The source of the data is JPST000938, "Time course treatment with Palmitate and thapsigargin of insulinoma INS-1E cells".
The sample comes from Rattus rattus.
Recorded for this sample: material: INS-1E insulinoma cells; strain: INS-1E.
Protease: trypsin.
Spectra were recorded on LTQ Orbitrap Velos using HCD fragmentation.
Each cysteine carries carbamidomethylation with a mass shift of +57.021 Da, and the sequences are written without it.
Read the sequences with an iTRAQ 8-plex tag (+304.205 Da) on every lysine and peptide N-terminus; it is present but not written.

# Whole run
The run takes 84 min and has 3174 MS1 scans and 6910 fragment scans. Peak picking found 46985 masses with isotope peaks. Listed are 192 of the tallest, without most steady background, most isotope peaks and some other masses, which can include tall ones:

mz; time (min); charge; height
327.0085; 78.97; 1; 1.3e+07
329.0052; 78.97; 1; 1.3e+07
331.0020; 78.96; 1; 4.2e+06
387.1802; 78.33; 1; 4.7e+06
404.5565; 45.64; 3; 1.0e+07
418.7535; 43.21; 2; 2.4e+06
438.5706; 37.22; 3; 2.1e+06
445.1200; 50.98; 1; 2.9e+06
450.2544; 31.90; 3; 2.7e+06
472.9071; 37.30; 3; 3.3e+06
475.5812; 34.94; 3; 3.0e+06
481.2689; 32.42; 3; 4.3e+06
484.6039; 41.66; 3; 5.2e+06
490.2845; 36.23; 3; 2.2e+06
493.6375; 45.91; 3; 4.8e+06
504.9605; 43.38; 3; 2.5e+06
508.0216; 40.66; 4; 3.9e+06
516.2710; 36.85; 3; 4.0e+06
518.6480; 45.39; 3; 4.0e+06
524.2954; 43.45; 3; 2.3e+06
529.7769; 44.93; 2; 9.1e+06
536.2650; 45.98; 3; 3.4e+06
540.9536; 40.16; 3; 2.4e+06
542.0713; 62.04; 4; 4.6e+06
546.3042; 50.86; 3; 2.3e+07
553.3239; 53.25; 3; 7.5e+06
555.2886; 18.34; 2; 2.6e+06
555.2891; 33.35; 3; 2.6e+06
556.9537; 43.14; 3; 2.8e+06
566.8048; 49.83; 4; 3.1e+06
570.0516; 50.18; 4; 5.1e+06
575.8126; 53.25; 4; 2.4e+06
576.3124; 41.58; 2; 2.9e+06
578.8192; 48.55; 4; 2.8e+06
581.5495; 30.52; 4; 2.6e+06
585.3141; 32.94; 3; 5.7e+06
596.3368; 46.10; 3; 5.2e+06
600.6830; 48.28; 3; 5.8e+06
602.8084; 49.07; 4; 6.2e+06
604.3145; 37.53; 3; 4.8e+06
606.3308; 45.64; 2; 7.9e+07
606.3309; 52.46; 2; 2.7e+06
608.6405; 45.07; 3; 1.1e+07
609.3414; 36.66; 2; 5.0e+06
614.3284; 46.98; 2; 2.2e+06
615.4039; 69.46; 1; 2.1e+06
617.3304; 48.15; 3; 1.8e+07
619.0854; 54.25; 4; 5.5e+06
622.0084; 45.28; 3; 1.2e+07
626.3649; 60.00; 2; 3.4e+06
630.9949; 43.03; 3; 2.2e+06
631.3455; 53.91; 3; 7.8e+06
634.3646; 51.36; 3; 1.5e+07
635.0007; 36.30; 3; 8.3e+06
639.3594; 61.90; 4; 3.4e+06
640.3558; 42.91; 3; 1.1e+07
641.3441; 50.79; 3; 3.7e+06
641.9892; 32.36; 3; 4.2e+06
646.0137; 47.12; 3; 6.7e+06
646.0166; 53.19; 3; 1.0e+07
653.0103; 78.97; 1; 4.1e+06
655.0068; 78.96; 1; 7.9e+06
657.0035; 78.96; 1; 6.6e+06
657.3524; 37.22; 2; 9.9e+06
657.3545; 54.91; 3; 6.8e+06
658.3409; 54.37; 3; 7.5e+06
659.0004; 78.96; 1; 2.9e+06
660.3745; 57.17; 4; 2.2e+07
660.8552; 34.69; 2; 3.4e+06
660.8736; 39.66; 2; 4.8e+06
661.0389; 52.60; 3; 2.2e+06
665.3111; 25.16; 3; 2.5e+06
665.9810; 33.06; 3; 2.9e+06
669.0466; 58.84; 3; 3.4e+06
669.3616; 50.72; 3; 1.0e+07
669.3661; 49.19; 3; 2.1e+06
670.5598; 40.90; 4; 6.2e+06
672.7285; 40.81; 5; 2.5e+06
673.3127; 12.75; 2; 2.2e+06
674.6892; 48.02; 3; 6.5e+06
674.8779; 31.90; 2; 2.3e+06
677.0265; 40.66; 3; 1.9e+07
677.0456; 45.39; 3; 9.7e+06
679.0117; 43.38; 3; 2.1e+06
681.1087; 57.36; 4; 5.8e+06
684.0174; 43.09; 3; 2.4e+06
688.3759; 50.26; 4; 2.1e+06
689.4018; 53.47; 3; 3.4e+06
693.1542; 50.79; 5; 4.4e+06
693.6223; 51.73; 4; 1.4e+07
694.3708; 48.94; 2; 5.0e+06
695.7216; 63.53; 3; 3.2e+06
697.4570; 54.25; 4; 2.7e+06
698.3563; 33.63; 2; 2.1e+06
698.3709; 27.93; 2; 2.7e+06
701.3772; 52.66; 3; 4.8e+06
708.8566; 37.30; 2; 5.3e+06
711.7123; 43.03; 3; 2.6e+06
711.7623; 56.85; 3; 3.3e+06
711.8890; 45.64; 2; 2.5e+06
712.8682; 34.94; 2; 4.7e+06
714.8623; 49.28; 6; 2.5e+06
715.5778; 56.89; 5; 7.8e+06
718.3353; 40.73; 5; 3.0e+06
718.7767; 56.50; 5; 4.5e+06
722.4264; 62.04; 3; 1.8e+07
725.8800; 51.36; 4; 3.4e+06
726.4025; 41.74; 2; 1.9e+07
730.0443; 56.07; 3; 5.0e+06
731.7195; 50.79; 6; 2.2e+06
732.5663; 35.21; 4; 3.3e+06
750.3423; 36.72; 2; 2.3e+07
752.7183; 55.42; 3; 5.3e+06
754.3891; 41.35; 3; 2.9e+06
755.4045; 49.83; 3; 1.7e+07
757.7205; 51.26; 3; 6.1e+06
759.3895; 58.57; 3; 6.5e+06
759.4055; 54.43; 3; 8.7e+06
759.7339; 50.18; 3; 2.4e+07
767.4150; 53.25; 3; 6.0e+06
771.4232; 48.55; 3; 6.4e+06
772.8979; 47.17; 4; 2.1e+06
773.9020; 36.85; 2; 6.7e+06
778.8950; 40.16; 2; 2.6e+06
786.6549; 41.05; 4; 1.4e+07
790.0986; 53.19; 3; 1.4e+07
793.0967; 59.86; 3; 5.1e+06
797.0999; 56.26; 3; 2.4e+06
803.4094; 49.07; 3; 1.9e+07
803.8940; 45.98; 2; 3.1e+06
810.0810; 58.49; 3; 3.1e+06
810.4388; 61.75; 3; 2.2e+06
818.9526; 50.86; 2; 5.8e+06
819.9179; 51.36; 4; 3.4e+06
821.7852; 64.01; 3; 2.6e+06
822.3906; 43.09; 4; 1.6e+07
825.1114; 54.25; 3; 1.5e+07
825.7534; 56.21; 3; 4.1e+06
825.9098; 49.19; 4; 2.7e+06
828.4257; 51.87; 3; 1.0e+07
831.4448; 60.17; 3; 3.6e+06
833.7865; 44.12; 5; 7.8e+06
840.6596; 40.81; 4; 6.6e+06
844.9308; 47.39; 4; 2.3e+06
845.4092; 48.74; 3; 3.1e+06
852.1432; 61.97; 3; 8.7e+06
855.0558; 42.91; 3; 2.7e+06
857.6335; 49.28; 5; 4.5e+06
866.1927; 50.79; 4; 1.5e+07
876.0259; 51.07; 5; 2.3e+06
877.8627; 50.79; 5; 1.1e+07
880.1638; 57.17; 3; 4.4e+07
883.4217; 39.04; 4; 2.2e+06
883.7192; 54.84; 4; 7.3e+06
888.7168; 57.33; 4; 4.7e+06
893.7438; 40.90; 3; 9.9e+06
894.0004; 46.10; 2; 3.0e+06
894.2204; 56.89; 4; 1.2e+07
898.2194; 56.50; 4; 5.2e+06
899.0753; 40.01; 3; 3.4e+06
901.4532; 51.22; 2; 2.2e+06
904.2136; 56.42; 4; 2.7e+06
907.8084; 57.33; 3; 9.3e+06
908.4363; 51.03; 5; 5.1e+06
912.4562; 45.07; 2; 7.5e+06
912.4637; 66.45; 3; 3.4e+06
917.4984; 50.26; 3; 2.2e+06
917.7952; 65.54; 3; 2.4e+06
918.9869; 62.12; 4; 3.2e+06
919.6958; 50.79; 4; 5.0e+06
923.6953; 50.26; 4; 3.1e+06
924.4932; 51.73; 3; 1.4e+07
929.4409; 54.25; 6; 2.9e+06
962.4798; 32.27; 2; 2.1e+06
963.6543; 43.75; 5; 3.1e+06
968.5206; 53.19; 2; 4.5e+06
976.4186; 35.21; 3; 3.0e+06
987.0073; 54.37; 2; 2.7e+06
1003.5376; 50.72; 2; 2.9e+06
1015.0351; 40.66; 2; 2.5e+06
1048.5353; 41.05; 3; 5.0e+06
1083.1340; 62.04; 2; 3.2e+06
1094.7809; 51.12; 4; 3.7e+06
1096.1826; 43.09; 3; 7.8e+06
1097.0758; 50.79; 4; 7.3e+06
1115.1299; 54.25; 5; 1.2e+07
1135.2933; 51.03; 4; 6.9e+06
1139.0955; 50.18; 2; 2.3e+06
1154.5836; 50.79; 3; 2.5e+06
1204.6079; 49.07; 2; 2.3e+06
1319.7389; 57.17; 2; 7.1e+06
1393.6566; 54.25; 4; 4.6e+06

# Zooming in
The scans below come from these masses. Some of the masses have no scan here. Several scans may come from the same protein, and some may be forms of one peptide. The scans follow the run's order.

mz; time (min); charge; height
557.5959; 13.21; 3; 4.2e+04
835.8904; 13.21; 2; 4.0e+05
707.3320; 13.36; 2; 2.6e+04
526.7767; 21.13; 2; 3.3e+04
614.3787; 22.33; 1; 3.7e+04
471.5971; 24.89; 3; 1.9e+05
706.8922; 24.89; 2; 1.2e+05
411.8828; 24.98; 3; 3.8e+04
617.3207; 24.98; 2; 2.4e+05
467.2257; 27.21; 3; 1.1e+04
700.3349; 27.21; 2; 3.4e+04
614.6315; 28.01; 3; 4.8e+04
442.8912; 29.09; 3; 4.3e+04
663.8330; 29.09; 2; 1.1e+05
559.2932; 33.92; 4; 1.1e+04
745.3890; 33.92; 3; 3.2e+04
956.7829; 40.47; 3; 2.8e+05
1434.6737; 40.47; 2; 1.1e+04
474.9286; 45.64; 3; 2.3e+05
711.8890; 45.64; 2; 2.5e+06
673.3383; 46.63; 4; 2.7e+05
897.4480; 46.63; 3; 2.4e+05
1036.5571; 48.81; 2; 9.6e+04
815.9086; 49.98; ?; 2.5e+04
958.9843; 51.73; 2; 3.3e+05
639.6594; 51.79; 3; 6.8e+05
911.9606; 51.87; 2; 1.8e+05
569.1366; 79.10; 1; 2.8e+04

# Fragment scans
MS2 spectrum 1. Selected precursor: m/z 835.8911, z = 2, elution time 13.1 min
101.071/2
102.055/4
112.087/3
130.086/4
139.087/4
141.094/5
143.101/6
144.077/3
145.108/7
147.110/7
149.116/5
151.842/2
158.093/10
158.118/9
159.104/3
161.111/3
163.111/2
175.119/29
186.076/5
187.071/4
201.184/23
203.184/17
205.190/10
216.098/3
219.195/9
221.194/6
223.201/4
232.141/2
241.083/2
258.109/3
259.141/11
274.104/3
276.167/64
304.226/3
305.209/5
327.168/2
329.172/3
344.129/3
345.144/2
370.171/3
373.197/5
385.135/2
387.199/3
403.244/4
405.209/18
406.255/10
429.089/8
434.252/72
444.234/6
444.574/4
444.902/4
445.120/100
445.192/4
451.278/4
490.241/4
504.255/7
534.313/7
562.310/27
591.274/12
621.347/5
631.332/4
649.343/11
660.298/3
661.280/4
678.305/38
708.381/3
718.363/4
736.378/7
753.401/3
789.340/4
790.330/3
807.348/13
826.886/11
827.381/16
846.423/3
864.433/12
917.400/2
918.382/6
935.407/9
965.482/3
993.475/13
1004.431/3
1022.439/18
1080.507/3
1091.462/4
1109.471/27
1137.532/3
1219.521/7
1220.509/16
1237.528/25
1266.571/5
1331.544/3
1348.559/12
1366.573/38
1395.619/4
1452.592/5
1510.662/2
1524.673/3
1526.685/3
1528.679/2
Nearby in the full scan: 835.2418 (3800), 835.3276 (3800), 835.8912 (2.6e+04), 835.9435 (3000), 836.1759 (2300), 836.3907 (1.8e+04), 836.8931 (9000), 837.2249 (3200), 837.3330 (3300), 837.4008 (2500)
Assignment: EQSSQESGEETR, high, 99%
Peak assignments: y1 175.119, y2 276.167, y3 405.209, y5 591.274, y6 678.305, y7 807.348, y8 935.407, y9 1022.439, y10 1109.471, y11 1237.528, b1 434.252, b2 562.310, b3 649.343, b4 736.378, b5 864.433, b6 993.475, b7 1080.507, b8 1137.532, b9 1266.571, b10 1395.619, y1-17 158.093, y2-17 259.141, y3-18 387.199, y6-18 660.298, y6-17 661.280, y7-18 789.340, y8-18 917.400, y8-17 918.382, y9-18 1004.431, y10-18 1091.462, y11-18 1219.521, y11-17 1220.509, b3-18 631.332, b4-18 718.363, b5-18 846.423, a2 534.313, a3 621.347, a4 708.381, a6 965.482, precursor-18^2 826.886, precursor-17^2 827.381, int GE 187.071, int QS 216.098, int QE 258.109, int ESG 274.104, int SQE 345.144, imm(Q) 101.071, imm(E) 102.055, imm(R-17) 112.087, whole tag 305.209, y7-18 M+1 790.330

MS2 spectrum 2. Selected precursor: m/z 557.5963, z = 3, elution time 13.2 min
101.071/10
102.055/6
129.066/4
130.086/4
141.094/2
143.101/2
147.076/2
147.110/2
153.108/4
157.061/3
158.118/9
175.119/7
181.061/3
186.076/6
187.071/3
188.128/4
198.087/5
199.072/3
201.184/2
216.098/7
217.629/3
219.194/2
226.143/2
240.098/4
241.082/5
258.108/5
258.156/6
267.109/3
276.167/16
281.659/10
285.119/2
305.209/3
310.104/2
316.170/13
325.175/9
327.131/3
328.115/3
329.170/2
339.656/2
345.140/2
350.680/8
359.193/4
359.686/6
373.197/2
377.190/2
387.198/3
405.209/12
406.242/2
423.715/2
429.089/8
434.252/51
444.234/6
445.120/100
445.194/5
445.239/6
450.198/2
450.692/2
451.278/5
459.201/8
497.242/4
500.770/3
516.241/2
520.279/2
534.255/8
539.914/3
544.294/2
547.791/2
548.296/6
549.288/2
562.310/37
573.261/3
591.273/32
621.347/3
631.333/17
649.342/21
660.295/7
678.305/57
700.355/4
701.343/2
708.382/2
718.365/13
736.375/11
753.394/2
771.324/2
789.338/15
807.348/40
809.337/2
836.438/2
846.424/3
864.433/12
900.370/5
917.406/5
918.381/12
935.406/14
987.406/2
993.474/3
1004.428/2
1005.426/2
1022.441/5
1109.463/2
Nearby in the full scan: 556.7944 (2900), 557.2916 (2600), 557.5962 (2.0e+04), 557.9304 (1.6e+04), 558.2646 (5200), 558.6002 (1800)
Same neutral mass as scan 1, in a different charge state and at about the same time. The peaks in common include scan 1's y2, y3, y5, y6, y7, y8, y9 and y10.
Assignment: EQSSQESGEETR, high, 99%
Peak assignments: y1 175.119, y2 276.167, y3 405.209, y4 534.255, y5 591.273, y6 678.305, y6^2 339.656, y7 807.348, y8 935.406, y9 1022.441, y10 1109.463, b1 434.252, b2 562.310, b3 649.342, b4 736.375, b5 864.433, b6 993.474, y2-18 258.156, y3-18 387.198, y4-18 516.241, y5-18 573.261, y6-18 660.295, y7-18 789.338, y8-18 917.406, y8-17 918.381, y8-18^2 459.201, y9-18 1004.428, y9-17 1005.426, b2-18 544.294, b3-18 631.333, b4-18 718.365, b5-18 846.424, a3 621.347, a4 708.382, a5 836.438, int GE 187.071, int QS-18 198.087, int QS 216.098, int QE-18 240.098, int QE 258.108, int SQE-18 327.131, int SQE 345.140, imm(Q) 101.071, imm(E) 102.055, whole tag 305.209

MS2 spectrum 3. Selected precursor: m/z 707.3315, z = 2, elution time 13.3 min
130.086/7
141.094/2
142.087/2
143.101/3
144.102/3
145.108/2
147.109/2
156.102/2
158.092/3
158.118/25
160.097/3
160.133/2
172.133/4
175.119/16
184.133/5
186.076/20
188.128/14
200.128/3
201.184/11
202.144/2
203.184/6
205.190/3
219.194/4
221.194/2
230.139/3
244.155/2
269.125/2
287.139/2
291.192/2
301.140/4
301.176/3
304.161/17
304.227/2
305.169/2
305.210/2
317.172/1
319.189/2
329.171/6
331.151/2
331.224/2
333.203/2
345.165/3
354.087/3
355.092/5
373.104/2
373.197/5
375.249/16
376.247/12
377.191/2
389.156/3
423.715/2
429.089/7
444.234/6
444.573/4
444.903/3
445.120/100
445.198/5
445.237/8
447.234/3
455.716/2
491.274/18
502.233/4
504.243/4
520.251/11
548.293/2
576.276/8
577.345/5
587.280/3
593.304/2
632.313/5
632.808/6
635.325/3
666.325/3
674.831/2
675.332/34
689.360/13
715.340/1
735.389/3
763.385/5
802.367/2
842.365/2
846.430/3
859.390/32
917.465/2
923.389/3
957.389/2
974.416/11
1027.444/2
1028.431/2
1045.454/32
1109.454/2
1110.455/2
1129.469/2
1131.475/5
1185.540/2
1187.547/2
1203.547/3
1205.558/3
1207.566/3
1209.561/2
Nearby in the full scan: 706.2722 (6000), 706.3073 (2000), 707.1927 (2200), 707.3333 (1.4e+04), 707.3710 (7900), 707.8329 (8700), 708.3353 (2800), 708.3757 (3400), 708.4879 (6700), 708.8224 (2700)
Assignment: ADGSQM(ox)AEER, fairly high, 90%
Peak assignments: y1 175.119, y2 304.161, y4 504.243, y8 923.389, b1 376.247, b2 491.274, b3 548.293, b4 635.325, b5 763.385, y1-17 158.092, y2-17 287.139, y5-64 587.280, y6-64 715.340, y7-64 802.367, y8-64 859.390, y9-64 974.416, b6-64 846.430, b7-64 917.465, a5 735.389, precursor-64^2 675.332, whole tag 305.210, y2 M+1 305.169

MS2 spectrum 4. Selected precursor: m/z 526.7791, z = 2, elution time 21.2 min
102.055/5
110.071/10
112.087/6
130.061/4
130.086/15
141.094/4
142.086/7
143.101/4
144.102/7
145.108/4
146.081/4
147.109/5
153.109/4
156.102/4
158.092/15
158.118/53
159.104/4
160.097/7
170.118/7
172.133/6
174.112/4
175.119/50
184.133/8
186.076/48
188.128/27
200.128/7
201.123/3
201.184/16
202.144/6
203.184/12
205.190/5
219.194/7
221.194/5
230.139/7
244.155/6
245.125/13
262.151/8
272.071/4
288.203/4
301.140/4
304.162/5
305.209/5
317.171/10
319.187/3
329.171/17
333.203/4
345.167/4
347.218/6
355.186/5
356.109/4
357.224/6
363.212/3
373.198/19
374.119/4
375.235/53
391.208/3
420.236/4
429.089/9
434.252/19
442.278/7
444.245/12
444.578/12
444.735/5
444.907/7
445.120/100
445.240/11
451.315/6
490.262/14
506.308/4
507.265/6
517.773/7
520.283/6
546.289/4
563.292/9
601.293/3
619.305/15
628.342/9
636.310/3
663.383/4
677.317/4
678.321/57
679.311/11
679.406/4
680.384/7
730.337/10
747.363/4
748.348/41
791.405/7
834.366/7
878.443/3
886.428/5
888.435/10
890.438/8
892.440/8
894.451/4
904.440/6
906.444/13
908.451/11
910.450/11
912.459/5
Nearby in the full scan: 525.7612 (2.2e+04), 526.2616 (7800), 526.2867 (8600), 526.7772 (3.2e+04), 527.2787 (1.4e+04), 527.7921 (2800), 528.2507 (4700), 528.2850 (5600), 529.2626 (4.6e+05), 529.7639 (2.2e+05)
Assignment: no peptide assigned

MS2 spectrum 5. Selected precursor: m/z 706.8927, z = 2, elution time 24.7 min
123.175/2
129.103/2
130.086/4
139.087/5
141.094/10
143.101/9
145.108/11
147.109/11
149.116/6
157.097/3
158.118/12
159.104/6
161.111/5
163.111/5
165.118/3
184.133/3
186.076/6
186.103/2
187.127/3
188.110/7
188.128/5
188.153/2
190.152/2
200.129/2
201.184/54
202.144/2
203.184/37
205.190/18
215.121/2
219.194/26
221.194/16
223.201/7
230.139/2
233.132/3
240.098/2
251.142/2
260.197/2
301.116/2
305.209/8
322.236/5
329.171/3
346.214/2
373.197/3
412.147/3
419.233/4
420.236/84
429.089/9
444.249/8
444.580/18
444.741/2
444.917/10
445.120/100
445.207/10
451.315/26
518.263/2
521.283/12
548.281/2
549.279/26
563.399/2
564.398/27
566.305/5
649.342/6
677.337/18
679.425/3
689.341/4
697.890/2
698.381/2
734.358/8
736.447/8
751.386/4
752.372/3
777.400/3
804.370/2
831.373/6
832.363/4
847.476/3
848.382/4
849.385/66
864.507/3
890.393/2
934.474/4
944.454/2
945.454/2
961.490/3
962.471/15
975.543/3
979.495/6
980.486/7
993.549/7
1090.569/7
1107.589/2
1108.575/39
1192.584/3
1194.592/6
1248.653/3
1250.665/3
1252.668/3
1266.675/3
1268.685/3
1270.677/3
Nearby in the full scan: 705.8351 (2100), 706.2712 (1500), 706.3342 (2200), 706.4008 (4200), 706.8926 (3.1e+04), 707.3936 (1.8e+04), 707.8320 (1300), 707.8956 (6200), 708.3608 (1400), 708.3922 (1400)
Assignment: DEQGDLK, high, 99%
Peak assignments: y1 451.315, y2 564.398, y3 679.425, y4 736.447, y5 864.507, y6 993.549, b1 420.236, b2 549.279, b3 677.337, b4 734.358, b5 849.385, b6 962.471, y5-17 847.476, y6-18 975.543, b5-18 831.373, b5-17 832.363, b6-18 944.454, a2 521.283, a3 649.342, a6 934.474, precursor-18^2 697.890, precursor-17^2 698.381, int QGD 301.116, whole tag 305.209, b6-18 M+1 945.454

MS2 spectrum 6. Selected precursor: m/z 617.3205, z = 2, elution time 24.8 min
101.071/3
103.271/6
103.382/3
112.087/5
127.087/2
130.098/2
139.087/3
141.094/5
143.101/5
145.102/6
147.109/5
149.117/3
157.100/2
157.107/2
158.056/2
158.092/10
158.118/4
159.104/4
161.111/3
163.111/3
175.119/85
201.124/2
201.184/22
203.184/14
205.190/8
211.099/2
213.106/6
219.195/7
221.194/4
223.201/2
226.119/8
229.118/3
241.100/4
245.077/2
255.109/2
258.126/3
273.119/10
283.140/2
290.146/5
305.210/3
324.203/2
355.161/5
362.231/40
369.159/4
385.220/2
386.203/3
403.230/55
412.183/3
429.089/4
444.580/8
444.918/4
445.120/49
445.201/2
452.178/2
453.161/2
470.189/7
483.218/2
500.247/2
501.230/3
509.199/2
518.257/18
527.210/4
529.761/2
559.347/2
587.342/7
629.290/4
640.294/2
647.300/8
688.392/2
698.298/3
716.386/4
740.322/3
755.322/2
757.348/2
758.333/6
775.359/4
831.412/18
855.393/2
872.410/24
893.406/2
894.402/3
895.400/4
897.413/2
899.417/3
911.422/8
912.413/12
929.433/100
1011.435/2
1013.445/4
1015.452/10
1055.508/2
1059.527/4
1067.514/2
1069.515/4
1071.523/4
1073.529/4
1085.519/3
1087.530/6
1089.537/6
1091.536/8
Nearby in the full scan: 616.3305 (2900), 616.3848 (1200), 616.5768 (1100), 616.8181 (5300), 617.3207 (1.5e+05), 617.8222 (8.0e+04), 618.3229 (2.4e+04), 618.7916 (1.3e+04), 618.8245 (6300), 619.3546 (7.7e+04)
Assignment: GPQEDLDR, high, 99%
Peak assignments: y1 175.119, y2 290.146, y3 403.230, y4 518.257, y5 647.300, y6 775.359, y7 872.410, b1 362.231, b3 587.342, b4 716.386, b5 831.412, b7 1059.527, y1-18 157.107, y1-17 158.092, y2-17 273.119, y3-18 385.220, y3-17 386.203, y4-18 500.247, y4-17 501.230, y5-18 629.290, y6-18 757.348, y6-17 758.333, a3 559.347, a4 688.392, int DL-28 201.124, int PQ 226.119, int DL 229.118, int ED 245.077, int PQE 355.161, int PQED 470.189, int PQEDLD 698.298, imm(Q) 101.071, imm(R-17) 112.087, whole tag 305.210

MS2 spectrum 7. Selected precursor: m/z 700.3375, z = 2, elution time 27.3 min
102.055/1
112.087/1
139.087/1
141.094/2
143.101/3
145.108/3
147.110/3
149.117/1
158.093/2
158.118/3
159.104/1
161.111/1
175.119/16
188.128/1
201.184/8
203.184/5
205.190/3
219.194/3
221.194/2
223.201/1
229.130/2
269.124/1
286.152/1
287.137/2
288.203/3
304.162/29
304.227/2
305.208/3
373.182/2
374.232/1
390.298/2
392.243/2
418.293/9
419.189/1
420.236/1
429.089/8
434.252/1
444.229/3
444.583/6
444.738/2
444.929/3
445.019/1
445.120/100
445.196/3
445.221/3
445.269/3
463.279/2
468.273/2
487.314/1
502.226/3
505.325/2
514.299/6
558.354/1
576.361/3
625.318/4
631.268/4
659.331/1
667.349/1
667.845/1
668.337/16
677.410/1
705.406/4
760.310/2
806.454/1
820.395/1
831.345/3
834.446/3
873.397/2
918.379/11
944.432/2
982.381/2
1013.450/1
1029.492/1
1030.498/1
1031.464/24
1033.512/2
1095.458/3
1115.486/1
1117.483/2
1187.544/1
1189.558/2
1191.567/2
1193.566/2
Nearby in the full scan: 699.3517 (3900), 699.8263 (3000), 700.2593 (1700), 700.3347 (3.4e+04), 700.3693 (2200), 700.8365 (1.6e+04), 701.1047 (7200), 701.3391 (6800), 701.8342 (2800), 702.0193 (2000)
Assignment: LSAEEM(ox)DER, high, 99%
Peak assignments: y1 175.119, y2 304.162, y3 419.189, y8 982.381, b1 418.293, b2 505.325, b3 576.361, b4 705.406, b5 834.446, y1-17 158.093, y2-18 286.152, y2-17 287.137, y4-64 502.226, y5-64 631.268, y6-64 760.310, y7-64 831.345, y8-64 918.379, b2-18 487.314, b3-18 558.354, a1 390.298, a4 677.410, a5 806.454, precursor-64^2 668.337, imm(E) 102.055, imm(R-17) 112.087, whole tag 305.208

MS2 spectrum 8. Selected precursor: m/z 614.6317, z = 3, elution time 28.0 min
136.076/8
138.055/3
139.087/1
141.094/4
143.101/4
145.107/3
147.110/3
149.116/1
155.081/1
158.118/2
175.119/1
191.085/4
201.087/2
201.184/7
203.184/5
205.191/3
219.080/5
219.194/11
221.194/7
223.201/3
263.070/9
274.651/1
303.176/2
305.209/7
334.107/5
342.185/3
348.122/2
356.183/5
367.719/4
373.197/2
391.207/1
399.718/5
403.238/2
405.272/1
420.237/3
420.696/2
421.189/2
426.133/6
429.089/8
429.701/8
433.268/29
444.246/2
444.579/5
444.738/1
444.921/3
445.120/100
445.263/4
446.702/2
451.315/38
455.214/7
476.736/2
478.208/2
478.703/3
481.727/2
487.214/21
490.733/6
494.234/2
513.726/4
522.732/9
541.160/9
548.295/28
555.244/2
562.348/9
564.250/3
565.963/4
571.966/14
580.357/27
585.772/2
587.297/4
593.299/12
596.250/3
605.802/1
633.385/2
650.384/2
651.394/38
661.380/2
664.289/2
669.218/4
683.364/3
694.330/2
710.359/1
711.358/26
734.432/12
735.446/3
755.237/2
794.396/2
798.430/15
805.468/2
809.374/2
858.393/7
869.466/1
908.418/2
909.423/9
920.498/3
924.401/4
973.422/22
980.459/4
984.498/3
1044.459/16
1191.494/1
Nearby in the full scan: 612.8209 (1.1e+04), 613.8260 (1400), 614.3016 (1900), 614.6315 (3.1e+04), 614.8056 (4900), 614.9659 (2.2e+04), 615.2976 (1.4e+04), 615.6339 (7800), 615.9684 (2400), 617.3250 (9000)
Assignment: QDYM(ox)DAM(ox)AEK, high, 99%
Peak assignments: y1 451.315, y2 580.357, y3 651.394, y4 798.430, y4^2 399.718, y5 869.466, y6 984.498, b1 433.268, b2 548.295, b3 711.358, b4 858.393, b5 973.422, b6 1044.459, b7 1191.494, y2-18 562.348, y3-18 633.385, y4-64 734.432, y4-64^2 367.719, y4-17^2 391.207, y5-64 805.468, y6-64 920.498, b3-17 694.330, b4-64 794.396, b5-64 909.423, b6-64 980.459, a1 405.272, a3 683.364, precursor-64^3 593.299, int AM(ox)-28 191.085, int AE 201.087, int AM(ox) 219.080, int M(ox)D 263.070, int M(ox)DA 334.107, int M(ox)AE 348.122, int DYM(ox) 426.133, int DYM(ox)D 541.160, imm(Y) 136.076, whole tag 305.209, y4-64 M+1 735.446

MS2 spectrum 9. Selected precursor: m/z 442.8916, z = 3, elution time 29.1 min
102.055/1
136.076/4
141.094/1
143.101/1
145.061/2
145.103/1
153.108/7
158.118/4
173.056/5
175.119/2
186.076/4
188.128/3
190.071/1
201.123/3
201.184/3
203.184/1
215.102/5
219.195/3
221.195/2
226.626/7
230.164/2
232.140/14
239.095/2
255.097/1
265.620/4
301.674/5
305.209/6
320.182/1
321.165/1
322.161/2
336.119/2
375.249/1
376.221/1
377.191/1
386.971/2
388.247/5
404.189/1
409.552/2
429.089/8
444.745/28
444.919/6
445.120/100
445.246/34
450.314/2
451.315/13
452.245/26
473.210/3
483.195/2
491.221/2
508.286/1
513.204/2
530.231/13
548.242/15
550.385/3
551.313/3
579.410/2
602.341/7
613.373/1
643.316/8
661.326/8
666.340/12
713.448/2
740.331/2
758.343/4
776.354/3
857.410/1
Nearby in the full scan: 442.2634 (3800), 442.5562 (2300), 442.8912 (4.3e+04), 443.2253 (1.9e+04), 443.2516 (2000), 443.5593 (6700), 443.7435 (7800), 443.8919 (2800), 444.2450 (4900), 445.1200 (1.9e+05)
Assignment: M(ox)VDLGSGDGR, high, 99%
Peak assignments: y1 175.119, y2 232.140, y4 404.189, y5 491.221, y6 548.242, y7 661.326, y8 776.354, b1 452.245, b2 551.313, b3 666.340, y5-18 473.210, y6-18 530.231, y6-18^2 265.620, y7-18 643.316, y7-18^2 322.161, y8-18 758.343, y9-18 857.410, b3-64 602.341, whole tag 305.209

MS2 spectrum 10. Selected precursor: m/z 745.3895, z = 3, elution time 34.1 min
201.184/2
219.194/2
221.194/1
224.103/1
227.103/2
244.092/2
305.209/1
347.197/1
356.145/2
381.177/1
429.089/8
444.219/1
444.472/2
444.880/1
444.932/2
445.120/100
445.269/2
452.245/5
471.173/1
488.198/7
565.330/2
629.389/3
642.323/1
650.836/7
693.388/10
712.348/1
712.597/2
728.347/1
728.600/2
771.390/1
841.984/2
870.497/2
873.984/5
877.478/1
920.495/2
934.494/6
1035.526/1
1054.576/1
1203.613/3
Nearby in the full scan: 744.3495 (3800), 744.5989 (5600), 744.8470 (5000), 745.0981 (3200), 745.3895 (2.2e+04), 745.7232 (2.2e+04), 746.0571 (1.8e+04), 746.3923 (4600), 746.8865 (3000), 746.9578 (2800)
Assignment: M(ox)LQPSGPPADKPEEN, high, 99%
Peak assignments: y4 488.198, y5 920.495, y6 1035.526, y8 1203.613, y9^2 650.836, y12^2 771.390, b1 452.245, b2 565.330, b3 693.388, b5 877.478, b6 934.494, b11^2 873.984, y2-18 244.092, y4-17 471.173, y9-17^2 642.323, b3-64 629.389, b6-64 870.497, int PEE 356.145, int PPAD 381.177, whole tag 305.209

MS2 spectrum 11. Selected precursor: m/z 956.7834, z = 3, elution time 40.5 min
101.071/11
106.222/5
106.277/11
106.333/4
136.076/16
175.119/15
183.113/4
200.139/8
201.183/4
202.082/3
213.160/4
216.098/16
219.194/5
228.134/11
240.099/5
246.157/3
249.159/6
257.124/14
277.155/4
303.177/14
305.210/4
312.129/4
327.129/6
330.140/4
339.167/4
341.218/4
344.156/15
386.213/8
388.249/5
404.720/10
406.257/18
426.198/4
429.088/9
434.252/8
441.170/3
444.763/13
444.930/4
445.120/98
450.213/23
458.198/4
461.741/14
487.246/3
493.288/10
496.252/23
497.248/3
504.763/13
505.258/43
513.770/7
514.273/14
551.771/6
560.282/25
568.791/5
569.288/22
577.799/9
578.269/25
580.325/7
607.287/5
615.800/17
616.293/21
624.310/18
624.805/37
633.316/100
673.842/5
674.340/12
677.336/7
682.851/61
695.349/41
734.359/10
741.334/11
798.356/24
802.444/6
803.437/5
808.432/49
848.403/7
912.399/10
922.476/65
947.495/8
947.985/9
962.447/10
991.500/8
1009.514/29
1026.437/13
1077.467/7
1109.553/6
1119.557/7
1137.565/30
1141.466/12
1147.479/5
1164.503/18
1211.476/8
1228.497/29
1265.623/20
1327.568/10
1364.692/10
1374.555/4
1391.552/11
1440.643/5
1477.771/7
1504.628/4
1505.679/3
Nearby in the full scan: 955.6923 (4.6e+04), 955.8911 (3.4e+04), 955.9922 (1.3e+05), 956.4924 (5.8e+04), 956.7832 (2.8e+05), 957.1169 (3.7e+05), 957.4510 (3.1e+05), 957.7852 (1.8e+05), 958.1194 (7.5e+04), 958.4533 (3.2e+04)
Assignment: TSSDLNSQQVLYSDNNGYQM(ox)QR, high, 99%
Peak assignments: y1 175.119, y2 303.177, y3 450.213, y4 578.269, y5 741.334, y6 798.356, y7 912.399, y8 1026.437, y9 1141.466, y10 1228.497, y11 1391.552, y12 1504.628, b1 406.257, b2 493.288, b3 580.325, b4 695.349, b5 808.432, b6 922.476, b7 1009.514, b8 1137.565, b9 1265.623, b10 1364.692, b11 1477.771, y3-64 386.213, y4-64 514.273, y6-64 734.359, y7-64 848.403, y8-64 962.447, y9-64 1077.467, y10-64 1164.503, y10-17 1211.476, y11-64 1327.568, y11-17 1374.555, y12-64 1440.643, b4-18 677.336, b7-18 991.500, b8-18 1119.557, int NSQ-18 312.129, int NSQ 330.140, int QVL 341.218, int SQQ 344.156, int NSQQ 458.198, imm(Q) 101.071, imm(Y) 136.076, whole tag 305.210

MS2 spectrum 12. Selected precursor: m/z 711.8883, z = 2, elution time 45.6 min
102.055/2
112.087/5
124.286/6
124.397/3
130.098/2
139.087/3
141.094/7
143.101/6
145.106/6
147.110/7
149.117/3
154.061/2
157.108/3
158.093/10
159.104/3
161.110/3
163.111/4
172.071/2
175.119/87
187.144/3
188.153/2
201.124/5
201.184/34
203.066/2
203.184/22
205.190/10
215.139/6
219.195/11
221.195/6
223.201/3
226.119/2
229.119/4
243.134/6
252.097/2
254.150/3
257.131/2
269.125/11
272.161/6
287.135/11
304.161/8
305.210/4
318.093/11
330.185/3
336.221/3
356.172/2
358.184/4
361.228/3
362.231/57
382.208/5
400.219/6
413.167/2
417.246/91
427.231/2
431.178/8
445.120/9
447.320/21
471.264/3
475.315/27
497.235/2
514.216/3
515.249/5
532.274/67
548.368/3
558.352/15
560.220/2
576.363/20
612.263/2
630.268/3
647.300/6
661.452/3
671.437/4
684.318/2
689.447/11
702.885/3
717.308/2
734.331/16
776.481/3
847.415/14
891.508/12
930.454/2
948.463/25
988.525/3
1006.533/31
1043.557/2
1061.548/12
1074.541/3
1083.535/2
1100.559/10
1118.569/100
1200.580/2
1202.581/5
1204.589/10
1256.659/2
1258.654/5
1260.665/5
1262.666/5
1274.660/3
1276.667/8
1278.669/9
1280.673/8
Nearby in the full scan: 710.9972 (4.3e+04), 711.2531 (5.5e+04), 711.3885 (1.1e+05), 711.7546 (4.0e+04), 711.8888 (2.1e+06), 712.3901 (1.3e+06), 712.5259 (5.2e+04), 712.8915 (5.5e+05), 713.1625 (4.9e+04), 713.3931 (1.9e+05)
Assignment: GLTLSDDLER, high, 99%
Peak assignments: y1 175.119, y2 304.161, y3 417.246, y4 532.274, y5 647.300, y6 734.331, y7 847.415, y8 948.463, y9 1061.548, b1 362.231, b2 475.315, b3 576.363, b4 689.447, b5 776.481, b6 891.508, b7 1006.533, y1-18 157.108, y1-17 158.093, y2-17 287.135, y3-17 400.219, y4-17 515.249, y5-17 630.268, y6-17 717.308, y8-18 930.454, b3-18 558.352, b4-18 671.437, b7-18 988.525, a2 447.320, a3 548.368, a4 661.452, precursor-18^2 702.885, int LT-28 187.144, int LS 201.124, int SD 203.066, int LT 215.139, int DL 229.119, int LE 243.134, int SDD 318.093, int LSDD 431.178, imm(E) 102.055, imm(R-17) 112.087, whole tag 305.210

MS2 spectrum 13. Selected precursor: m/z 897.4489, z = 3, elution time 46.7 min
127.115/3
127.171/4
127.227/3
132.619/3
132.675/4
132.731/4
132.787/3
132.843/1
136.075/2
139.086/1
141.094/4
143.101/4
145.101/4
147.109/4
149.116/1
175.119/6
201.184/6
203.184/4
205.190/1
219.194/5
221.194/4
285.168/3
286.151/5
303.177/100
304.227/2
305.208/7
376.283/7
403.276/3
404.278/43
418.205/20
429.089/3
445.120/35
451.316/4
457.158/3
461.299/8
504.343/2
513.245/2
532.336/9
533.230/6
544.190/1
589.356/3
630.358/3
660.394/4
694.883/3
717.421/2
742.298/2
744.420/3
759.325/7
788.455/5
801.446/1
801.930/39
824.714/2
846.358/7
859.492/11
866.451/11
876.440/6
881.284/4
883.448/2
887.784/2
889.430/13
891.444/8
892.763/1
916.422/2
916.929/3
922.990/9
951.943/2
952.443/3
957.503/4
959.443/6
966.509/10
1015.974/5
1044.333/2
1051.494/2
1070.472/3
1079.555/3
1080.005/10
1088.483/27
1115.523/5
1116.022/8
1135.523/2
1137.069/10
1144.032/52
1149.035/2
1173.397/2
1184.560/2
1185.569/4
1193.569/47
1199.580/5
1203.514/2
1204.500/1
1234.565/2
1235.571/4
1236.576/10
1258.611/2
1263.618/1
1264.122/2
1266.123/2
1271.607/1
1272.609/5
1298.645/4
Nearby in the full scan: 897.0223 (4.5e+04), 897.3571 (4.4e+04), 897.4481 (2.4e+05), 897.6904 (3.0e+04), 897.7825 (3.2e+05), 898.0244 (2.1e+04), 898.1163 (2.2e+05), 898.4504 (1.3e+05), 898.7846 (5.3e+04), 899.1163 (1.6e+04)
Assignment: VGAGAGAAPFREVDEISPEDDQR, high, 99%
Peak assignments: y1 175.119, y2 303.177, y3 418.205, y4 533.230, y6 759.325, y7 846.358, y8 959.443, y9 1088.483, y10 1203.514, y15^2 916.422, y16^2 951.943, y18^2 1015.974, y19^2 1051.494, y20^2 1080.005, y21^2 1115.523, y22^2 1144.032, b1 404.278, b2 461.299, b3 532.336, b4 589.356, b5 660.394, b6 717.421, b7 788.455, b8 859.492, b11^2 630.358, b12^2 694.883, b13^2 744.420, b14^2 801.930, b15^2 866.451, b16^2 922.990, b17^2 966.509, b19^2 1079.555, b20^2 1137.069, b22^2 1258.611, y2-18 285.168, y2-17 286.151, y6-17 742.298, y9-18 1070.472, y22-17^2 1135.523, b17-18^2 957.503, b21-18^2 1185.569, a1 376.283, a3 504.343, precursor-18^3 891.444, int PEDD 457.158, whole tag 305.208, y15^2 M+1 916.929, y16^2 M+1 952.443, y21^2 M+1 1116.022, y10 M+1 1204.500

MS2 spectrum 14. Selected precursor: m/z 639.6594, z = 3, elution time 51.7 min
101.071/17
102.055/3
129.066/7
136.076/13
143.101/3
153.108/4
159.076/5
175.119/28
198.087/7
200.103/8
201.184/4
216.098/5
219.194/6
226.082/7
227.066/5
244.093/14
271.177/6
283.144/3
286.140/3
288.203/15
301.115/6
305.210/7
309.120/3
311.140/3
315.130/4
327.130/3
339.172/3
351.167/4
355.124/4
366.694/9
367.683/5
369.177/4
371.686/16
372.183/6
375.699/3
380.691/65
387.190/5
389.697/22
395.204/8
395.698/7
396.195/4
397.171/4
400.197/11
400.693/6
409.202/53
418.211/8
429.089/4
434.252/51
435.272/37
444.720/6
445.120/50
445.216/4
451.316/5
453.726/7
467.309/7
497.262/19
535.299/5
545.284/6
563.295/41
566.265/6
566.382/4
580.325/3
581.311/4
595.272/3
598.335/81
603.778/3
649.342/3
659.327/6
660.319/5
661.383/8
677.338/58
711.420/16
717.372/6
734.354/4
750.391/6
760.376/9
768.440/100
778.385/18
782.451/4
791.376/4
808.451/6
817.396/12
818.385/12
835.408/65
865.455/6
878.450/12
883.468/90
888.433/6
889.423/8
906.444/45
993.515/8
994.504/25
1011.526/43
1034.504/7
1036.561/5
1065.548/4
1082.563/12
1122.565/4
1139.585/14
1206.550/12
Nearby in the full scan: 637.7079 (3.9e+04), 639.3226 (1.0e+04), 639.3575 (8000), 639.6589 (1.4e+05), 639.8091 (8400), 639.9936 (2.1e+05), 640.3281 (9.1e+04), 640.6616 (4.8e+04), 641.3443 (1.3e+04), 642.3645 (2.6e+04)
Assignment: EENTGAQDGLYFLR, high, 99%
Peak assignments: y1 175.119, y2 288.203, y3 435.272, y4 598.335, y5 711.420, y6 768.440, y7 883.468, y8 1011.526, y9 1082.563, y10 1139.585, b1 434.252, b2 563.295, b3 677.338, b4 778.385, b5 835.408, b6 906.444, b7 1034.504, b9 1206.550, y2-17 271.177, y4-18 580.325, y4-17 581.311, y7-18 865.455, y8-18 993.515, y8-17 994.504, y8-18^2 497.262, y9-17 1065.548, y10-17 1122.565, b2-18 545.284, b3-18 659.327, b3-17 660.319, b4-18 760.376, b5-18 817.396, b5-17 818.385, b6-18 888.433, b6-17 889.423, a2 535.299, a3 649.342, a4 750.391, a6 878.450, int GA 129.066, int TG 159.076, int NT-18 198.087, int AQ 200.103, int NT 216.098, int EN-18 226.082, int EN 244.093, int YF-28 283.144, int DGL 286.140, int QDG 301.115, int YF 311.140, int AQD 315.130, imm(Q) 101.071, imm(E) 102.055, imm(Y) 136.076, whole tag 305.210

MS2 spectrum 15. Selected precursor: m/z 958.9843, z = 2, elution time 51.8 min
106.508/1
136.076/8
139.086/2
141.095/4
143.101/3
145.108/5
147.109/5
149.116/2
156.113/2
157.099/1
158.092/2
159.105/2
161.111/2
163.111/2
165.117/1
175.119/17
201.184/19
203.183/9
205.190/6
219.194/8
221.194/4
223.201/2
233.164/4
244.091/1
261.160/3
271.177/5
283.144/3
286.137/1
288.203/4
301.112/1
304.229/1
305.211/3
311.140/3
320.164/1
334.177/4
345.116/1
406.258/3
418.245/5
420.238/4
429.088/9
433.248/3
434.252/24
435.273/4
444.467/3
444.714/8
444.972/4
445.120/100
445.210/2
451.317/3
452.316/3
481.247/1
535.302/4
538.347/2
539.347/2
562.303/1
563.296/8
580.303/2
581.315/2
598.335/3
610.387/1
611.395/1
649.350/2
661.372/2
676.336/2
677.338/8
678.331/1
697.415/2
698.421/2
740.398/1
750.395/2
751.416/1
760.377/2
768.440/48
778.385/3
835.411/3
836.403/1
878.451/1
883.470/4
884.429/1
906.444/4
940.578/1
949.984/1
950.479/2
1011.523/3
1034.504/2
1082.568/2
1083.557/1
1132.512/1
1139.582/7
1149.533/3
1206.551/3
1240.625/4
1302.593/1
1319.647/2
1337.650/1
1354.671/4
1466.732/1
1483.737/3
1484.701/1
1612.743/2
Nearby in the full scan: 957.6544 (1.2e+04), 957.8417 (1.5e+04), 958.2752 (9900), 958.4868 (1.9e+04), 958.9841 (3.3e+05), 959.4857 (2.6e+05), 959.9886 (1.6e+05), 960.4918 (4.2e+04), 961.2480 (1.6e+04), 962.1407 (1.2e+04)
The same neutral mass as scan 14, in a different charge state and at about the same time. Recurring here: that scan's y2, y3, y4, y6, y7, y8, y9 and y10.
Assignment: EENTGAQDGLYFLR, high, 99%
Peak assignments: y1 175.119, y2 288.203, y3 435.273, y4 598.335, y6 768.440, y7 883.470, y8 1011.523, y9 1082.568, y10 1139.582, y11 1240.625, y12 1354.671, y13 1483.737, b1 434.252, b2 563.296, b3 677.338, b4 778.385, b5 835.411, b6 906.444, b7 1034.504, b8 1149.533, b9 1206.551, b10 1319.647, y1-17 158.092, y2-17 271.177, y3-17 418.245, y4-17 581.315, y6-17 751.416, y12-17 1337.650, b4-18 760.377, b8-17 1132.512, b10-17 1302.593, b12-17 1612.743, a1 406.258, a2 535.302, a3 649.350, a4 750.395, a6 878.451, precursor-18^2 949.984, precursor-17^2 950.479, int FL-28 233.164, int EN 244.091, int FL 261.160, int YF-28 283.144, int DGL 286.137, int QDG 301.112, int YF 311.140, int GLY 334.177, int GLYF 481.247, imm(Y) 136.076, whole tag 305.211, b3 M+1 678.331, b5 M+1 836.403, y9 M+1 1083.557

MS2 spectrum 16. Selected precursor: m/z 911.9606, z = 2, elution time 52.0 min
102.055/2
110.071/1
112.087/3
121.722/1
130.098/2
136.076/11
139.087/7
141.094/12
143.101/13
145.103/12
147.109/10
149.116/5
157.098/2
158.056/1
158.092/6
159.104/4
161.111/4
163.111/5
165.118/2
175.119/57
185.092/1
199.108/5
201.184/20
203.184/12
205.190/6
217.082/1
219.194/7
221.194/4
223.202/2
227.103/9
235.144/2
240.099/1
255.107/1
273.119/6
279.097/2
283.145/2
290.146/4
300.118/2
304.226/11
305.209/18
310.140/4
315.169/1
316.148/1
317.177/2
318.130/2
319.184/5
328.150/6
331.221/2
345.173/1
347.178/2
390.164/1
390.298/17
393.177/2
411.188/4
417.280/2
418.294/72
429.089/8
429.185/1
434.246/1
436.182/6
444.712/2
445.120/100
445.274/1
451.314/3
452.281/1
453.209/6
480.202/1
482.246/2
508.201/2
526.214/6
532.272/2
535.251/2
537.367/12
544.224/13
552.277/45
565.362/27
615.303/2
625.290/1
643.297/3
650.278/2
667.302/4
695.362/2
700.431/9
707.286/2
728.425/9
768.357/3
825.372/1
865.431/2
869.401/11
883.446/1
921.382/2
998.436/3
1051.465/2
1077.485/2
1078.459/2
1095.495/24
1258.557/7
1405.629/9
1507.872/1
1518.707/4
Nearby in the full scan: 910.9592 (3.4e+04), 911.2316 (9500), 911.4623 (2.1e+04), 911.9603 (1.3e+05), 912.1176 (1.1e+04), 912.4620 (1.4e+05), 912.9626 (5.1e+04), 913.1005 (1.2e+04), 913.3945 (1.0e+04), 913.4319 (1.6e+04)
Assignment: IFYPETTDVYDR, high, 99%
Peak assignments: y1 175.119, y2 290.146, y3 453.209, y4 552.277, y5 667.302, y6 768.357, y7 869.401, y8 998.436, y9 1095.495, y10 1258.557, y11 1405.629, b1 418.294, b2 565.362, b3 728.425, y1-17 158.092, y2-17 273.119, y3-17 436.182, y4-17 535.251, y5-17 650.278, y9-18 1077.485, y9-17 1078.459, a1 390.298, a2 537.367, a3 700.431, int PE-28 199.108, int TD 217.082, int PE 227.103, int YD 279.097, int TTD-18 300.118, int PET-18 310.140, int TDV 316.148, int TTD 318.130, int PET 328.150, int YPE 390.164, int PETTD 544.224, int PETTDV 643.297, imm(E) 102.055, imm(R-17) 112.087, imm(Y) 136.076, whole tag 305.209

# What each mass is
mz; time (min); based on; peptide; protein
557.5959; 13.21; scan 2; EQSSQESGEETR; Chgb
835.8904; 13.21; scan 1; EQSSQESGEETR; Chgb
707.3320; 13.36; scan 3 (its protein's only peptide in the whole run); ADGSQM(ox)AEER; Naa35 (rests on one peptide)
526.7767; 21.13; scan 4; no label; -
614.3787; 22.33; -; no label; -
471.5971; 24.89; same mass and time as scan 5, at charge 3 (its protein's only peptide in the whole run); DEQGDLK; Zmym4 (rests on one peptide)
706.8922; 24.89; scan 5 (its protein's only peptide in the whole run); DEQGDLK; Zmym4 (rests on one peptide)
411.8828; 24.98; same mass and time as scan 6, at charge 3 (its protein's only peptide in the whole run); GPQEDLDR; Mcat (rests on one peptide)
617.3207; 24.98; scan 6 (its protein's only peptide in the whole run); GPQEDLDR; Mcat (rests on one peptide)
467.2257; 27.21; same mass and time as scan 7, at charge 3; LSAEEM(ox)DER; Iqgap2
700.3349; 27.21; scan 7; LSAEEM(ox)DER; Iqgap2
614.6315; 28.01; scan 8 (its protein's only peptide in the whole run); QDYM(ox)DAM(ox)AEK; Prkrip1 (rests on one peptide)
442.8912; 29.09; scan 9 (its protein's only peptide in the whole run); M(ox)VDLGSGDGR; Antkmt (rests on one peptide)
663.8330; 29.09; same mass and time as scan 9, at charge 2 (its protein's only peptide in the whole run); M(ox)VDLGSGDGR; Antkmt (rests on one peptide)
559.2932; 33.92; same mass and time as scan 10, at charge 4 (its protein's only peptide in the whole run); M(ox)LQPSGPPADKPEEN; Sf3b5 (rests on one peptide)
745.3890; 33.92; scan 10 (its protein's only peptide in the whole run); M(ox)LQPSGPPADKPEEN; Sf3b5 (rests on one peptide)
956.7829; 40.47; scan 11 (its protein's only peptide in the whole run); TSSDLNSQQVLYSDNNGYQM(ox)QR; Man2b2 (rests on one peptide)
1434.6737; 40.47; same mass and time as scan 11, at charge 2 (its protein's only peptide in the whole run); TSSDLNSQQVLYSDNNGYQM(ox)QR; Man2b2 (rests on one peptide)
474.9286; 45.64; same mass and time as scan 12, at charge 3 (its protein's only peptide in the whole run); GLTLSDDLER; Eif5 (rests on one peptide)
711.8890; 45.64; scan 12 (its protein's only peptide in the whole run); GLTLSDDLER; Eif5 (rests on one peptide)
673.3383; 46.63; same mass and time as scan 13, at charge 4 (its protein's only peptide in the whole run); VGAGAGAAPFREVDEISPEDDQR; Rbm15 (rests on one peptide)
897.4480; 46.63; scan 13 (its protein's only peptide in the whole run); VGAGAGAAPFREVDEISPEDDQR; Rbm15 (rests on one peptide)
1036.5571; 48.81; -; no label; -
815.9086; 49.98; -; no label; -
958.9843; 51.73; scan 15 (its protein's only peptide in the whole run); EENTGAQDGLYFLR; Itln1 (rests on one peptide)
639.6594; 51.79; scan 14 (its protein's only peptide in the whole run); EENTGAQDGLYFLR; Itln1 (rests on one peptide)
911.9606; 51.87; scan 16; IFYPETTDVYDR; Iqgap2
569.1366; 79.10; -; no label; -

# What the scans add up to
- Scans 7 and 16: 2 peptides of IQ motif containing GTPase activating protein 2 (Iqgap2, A0A8I6AM38, Rattus norvegicus). These scans cover residues 23-31 and 128-139 of its 1575 residues.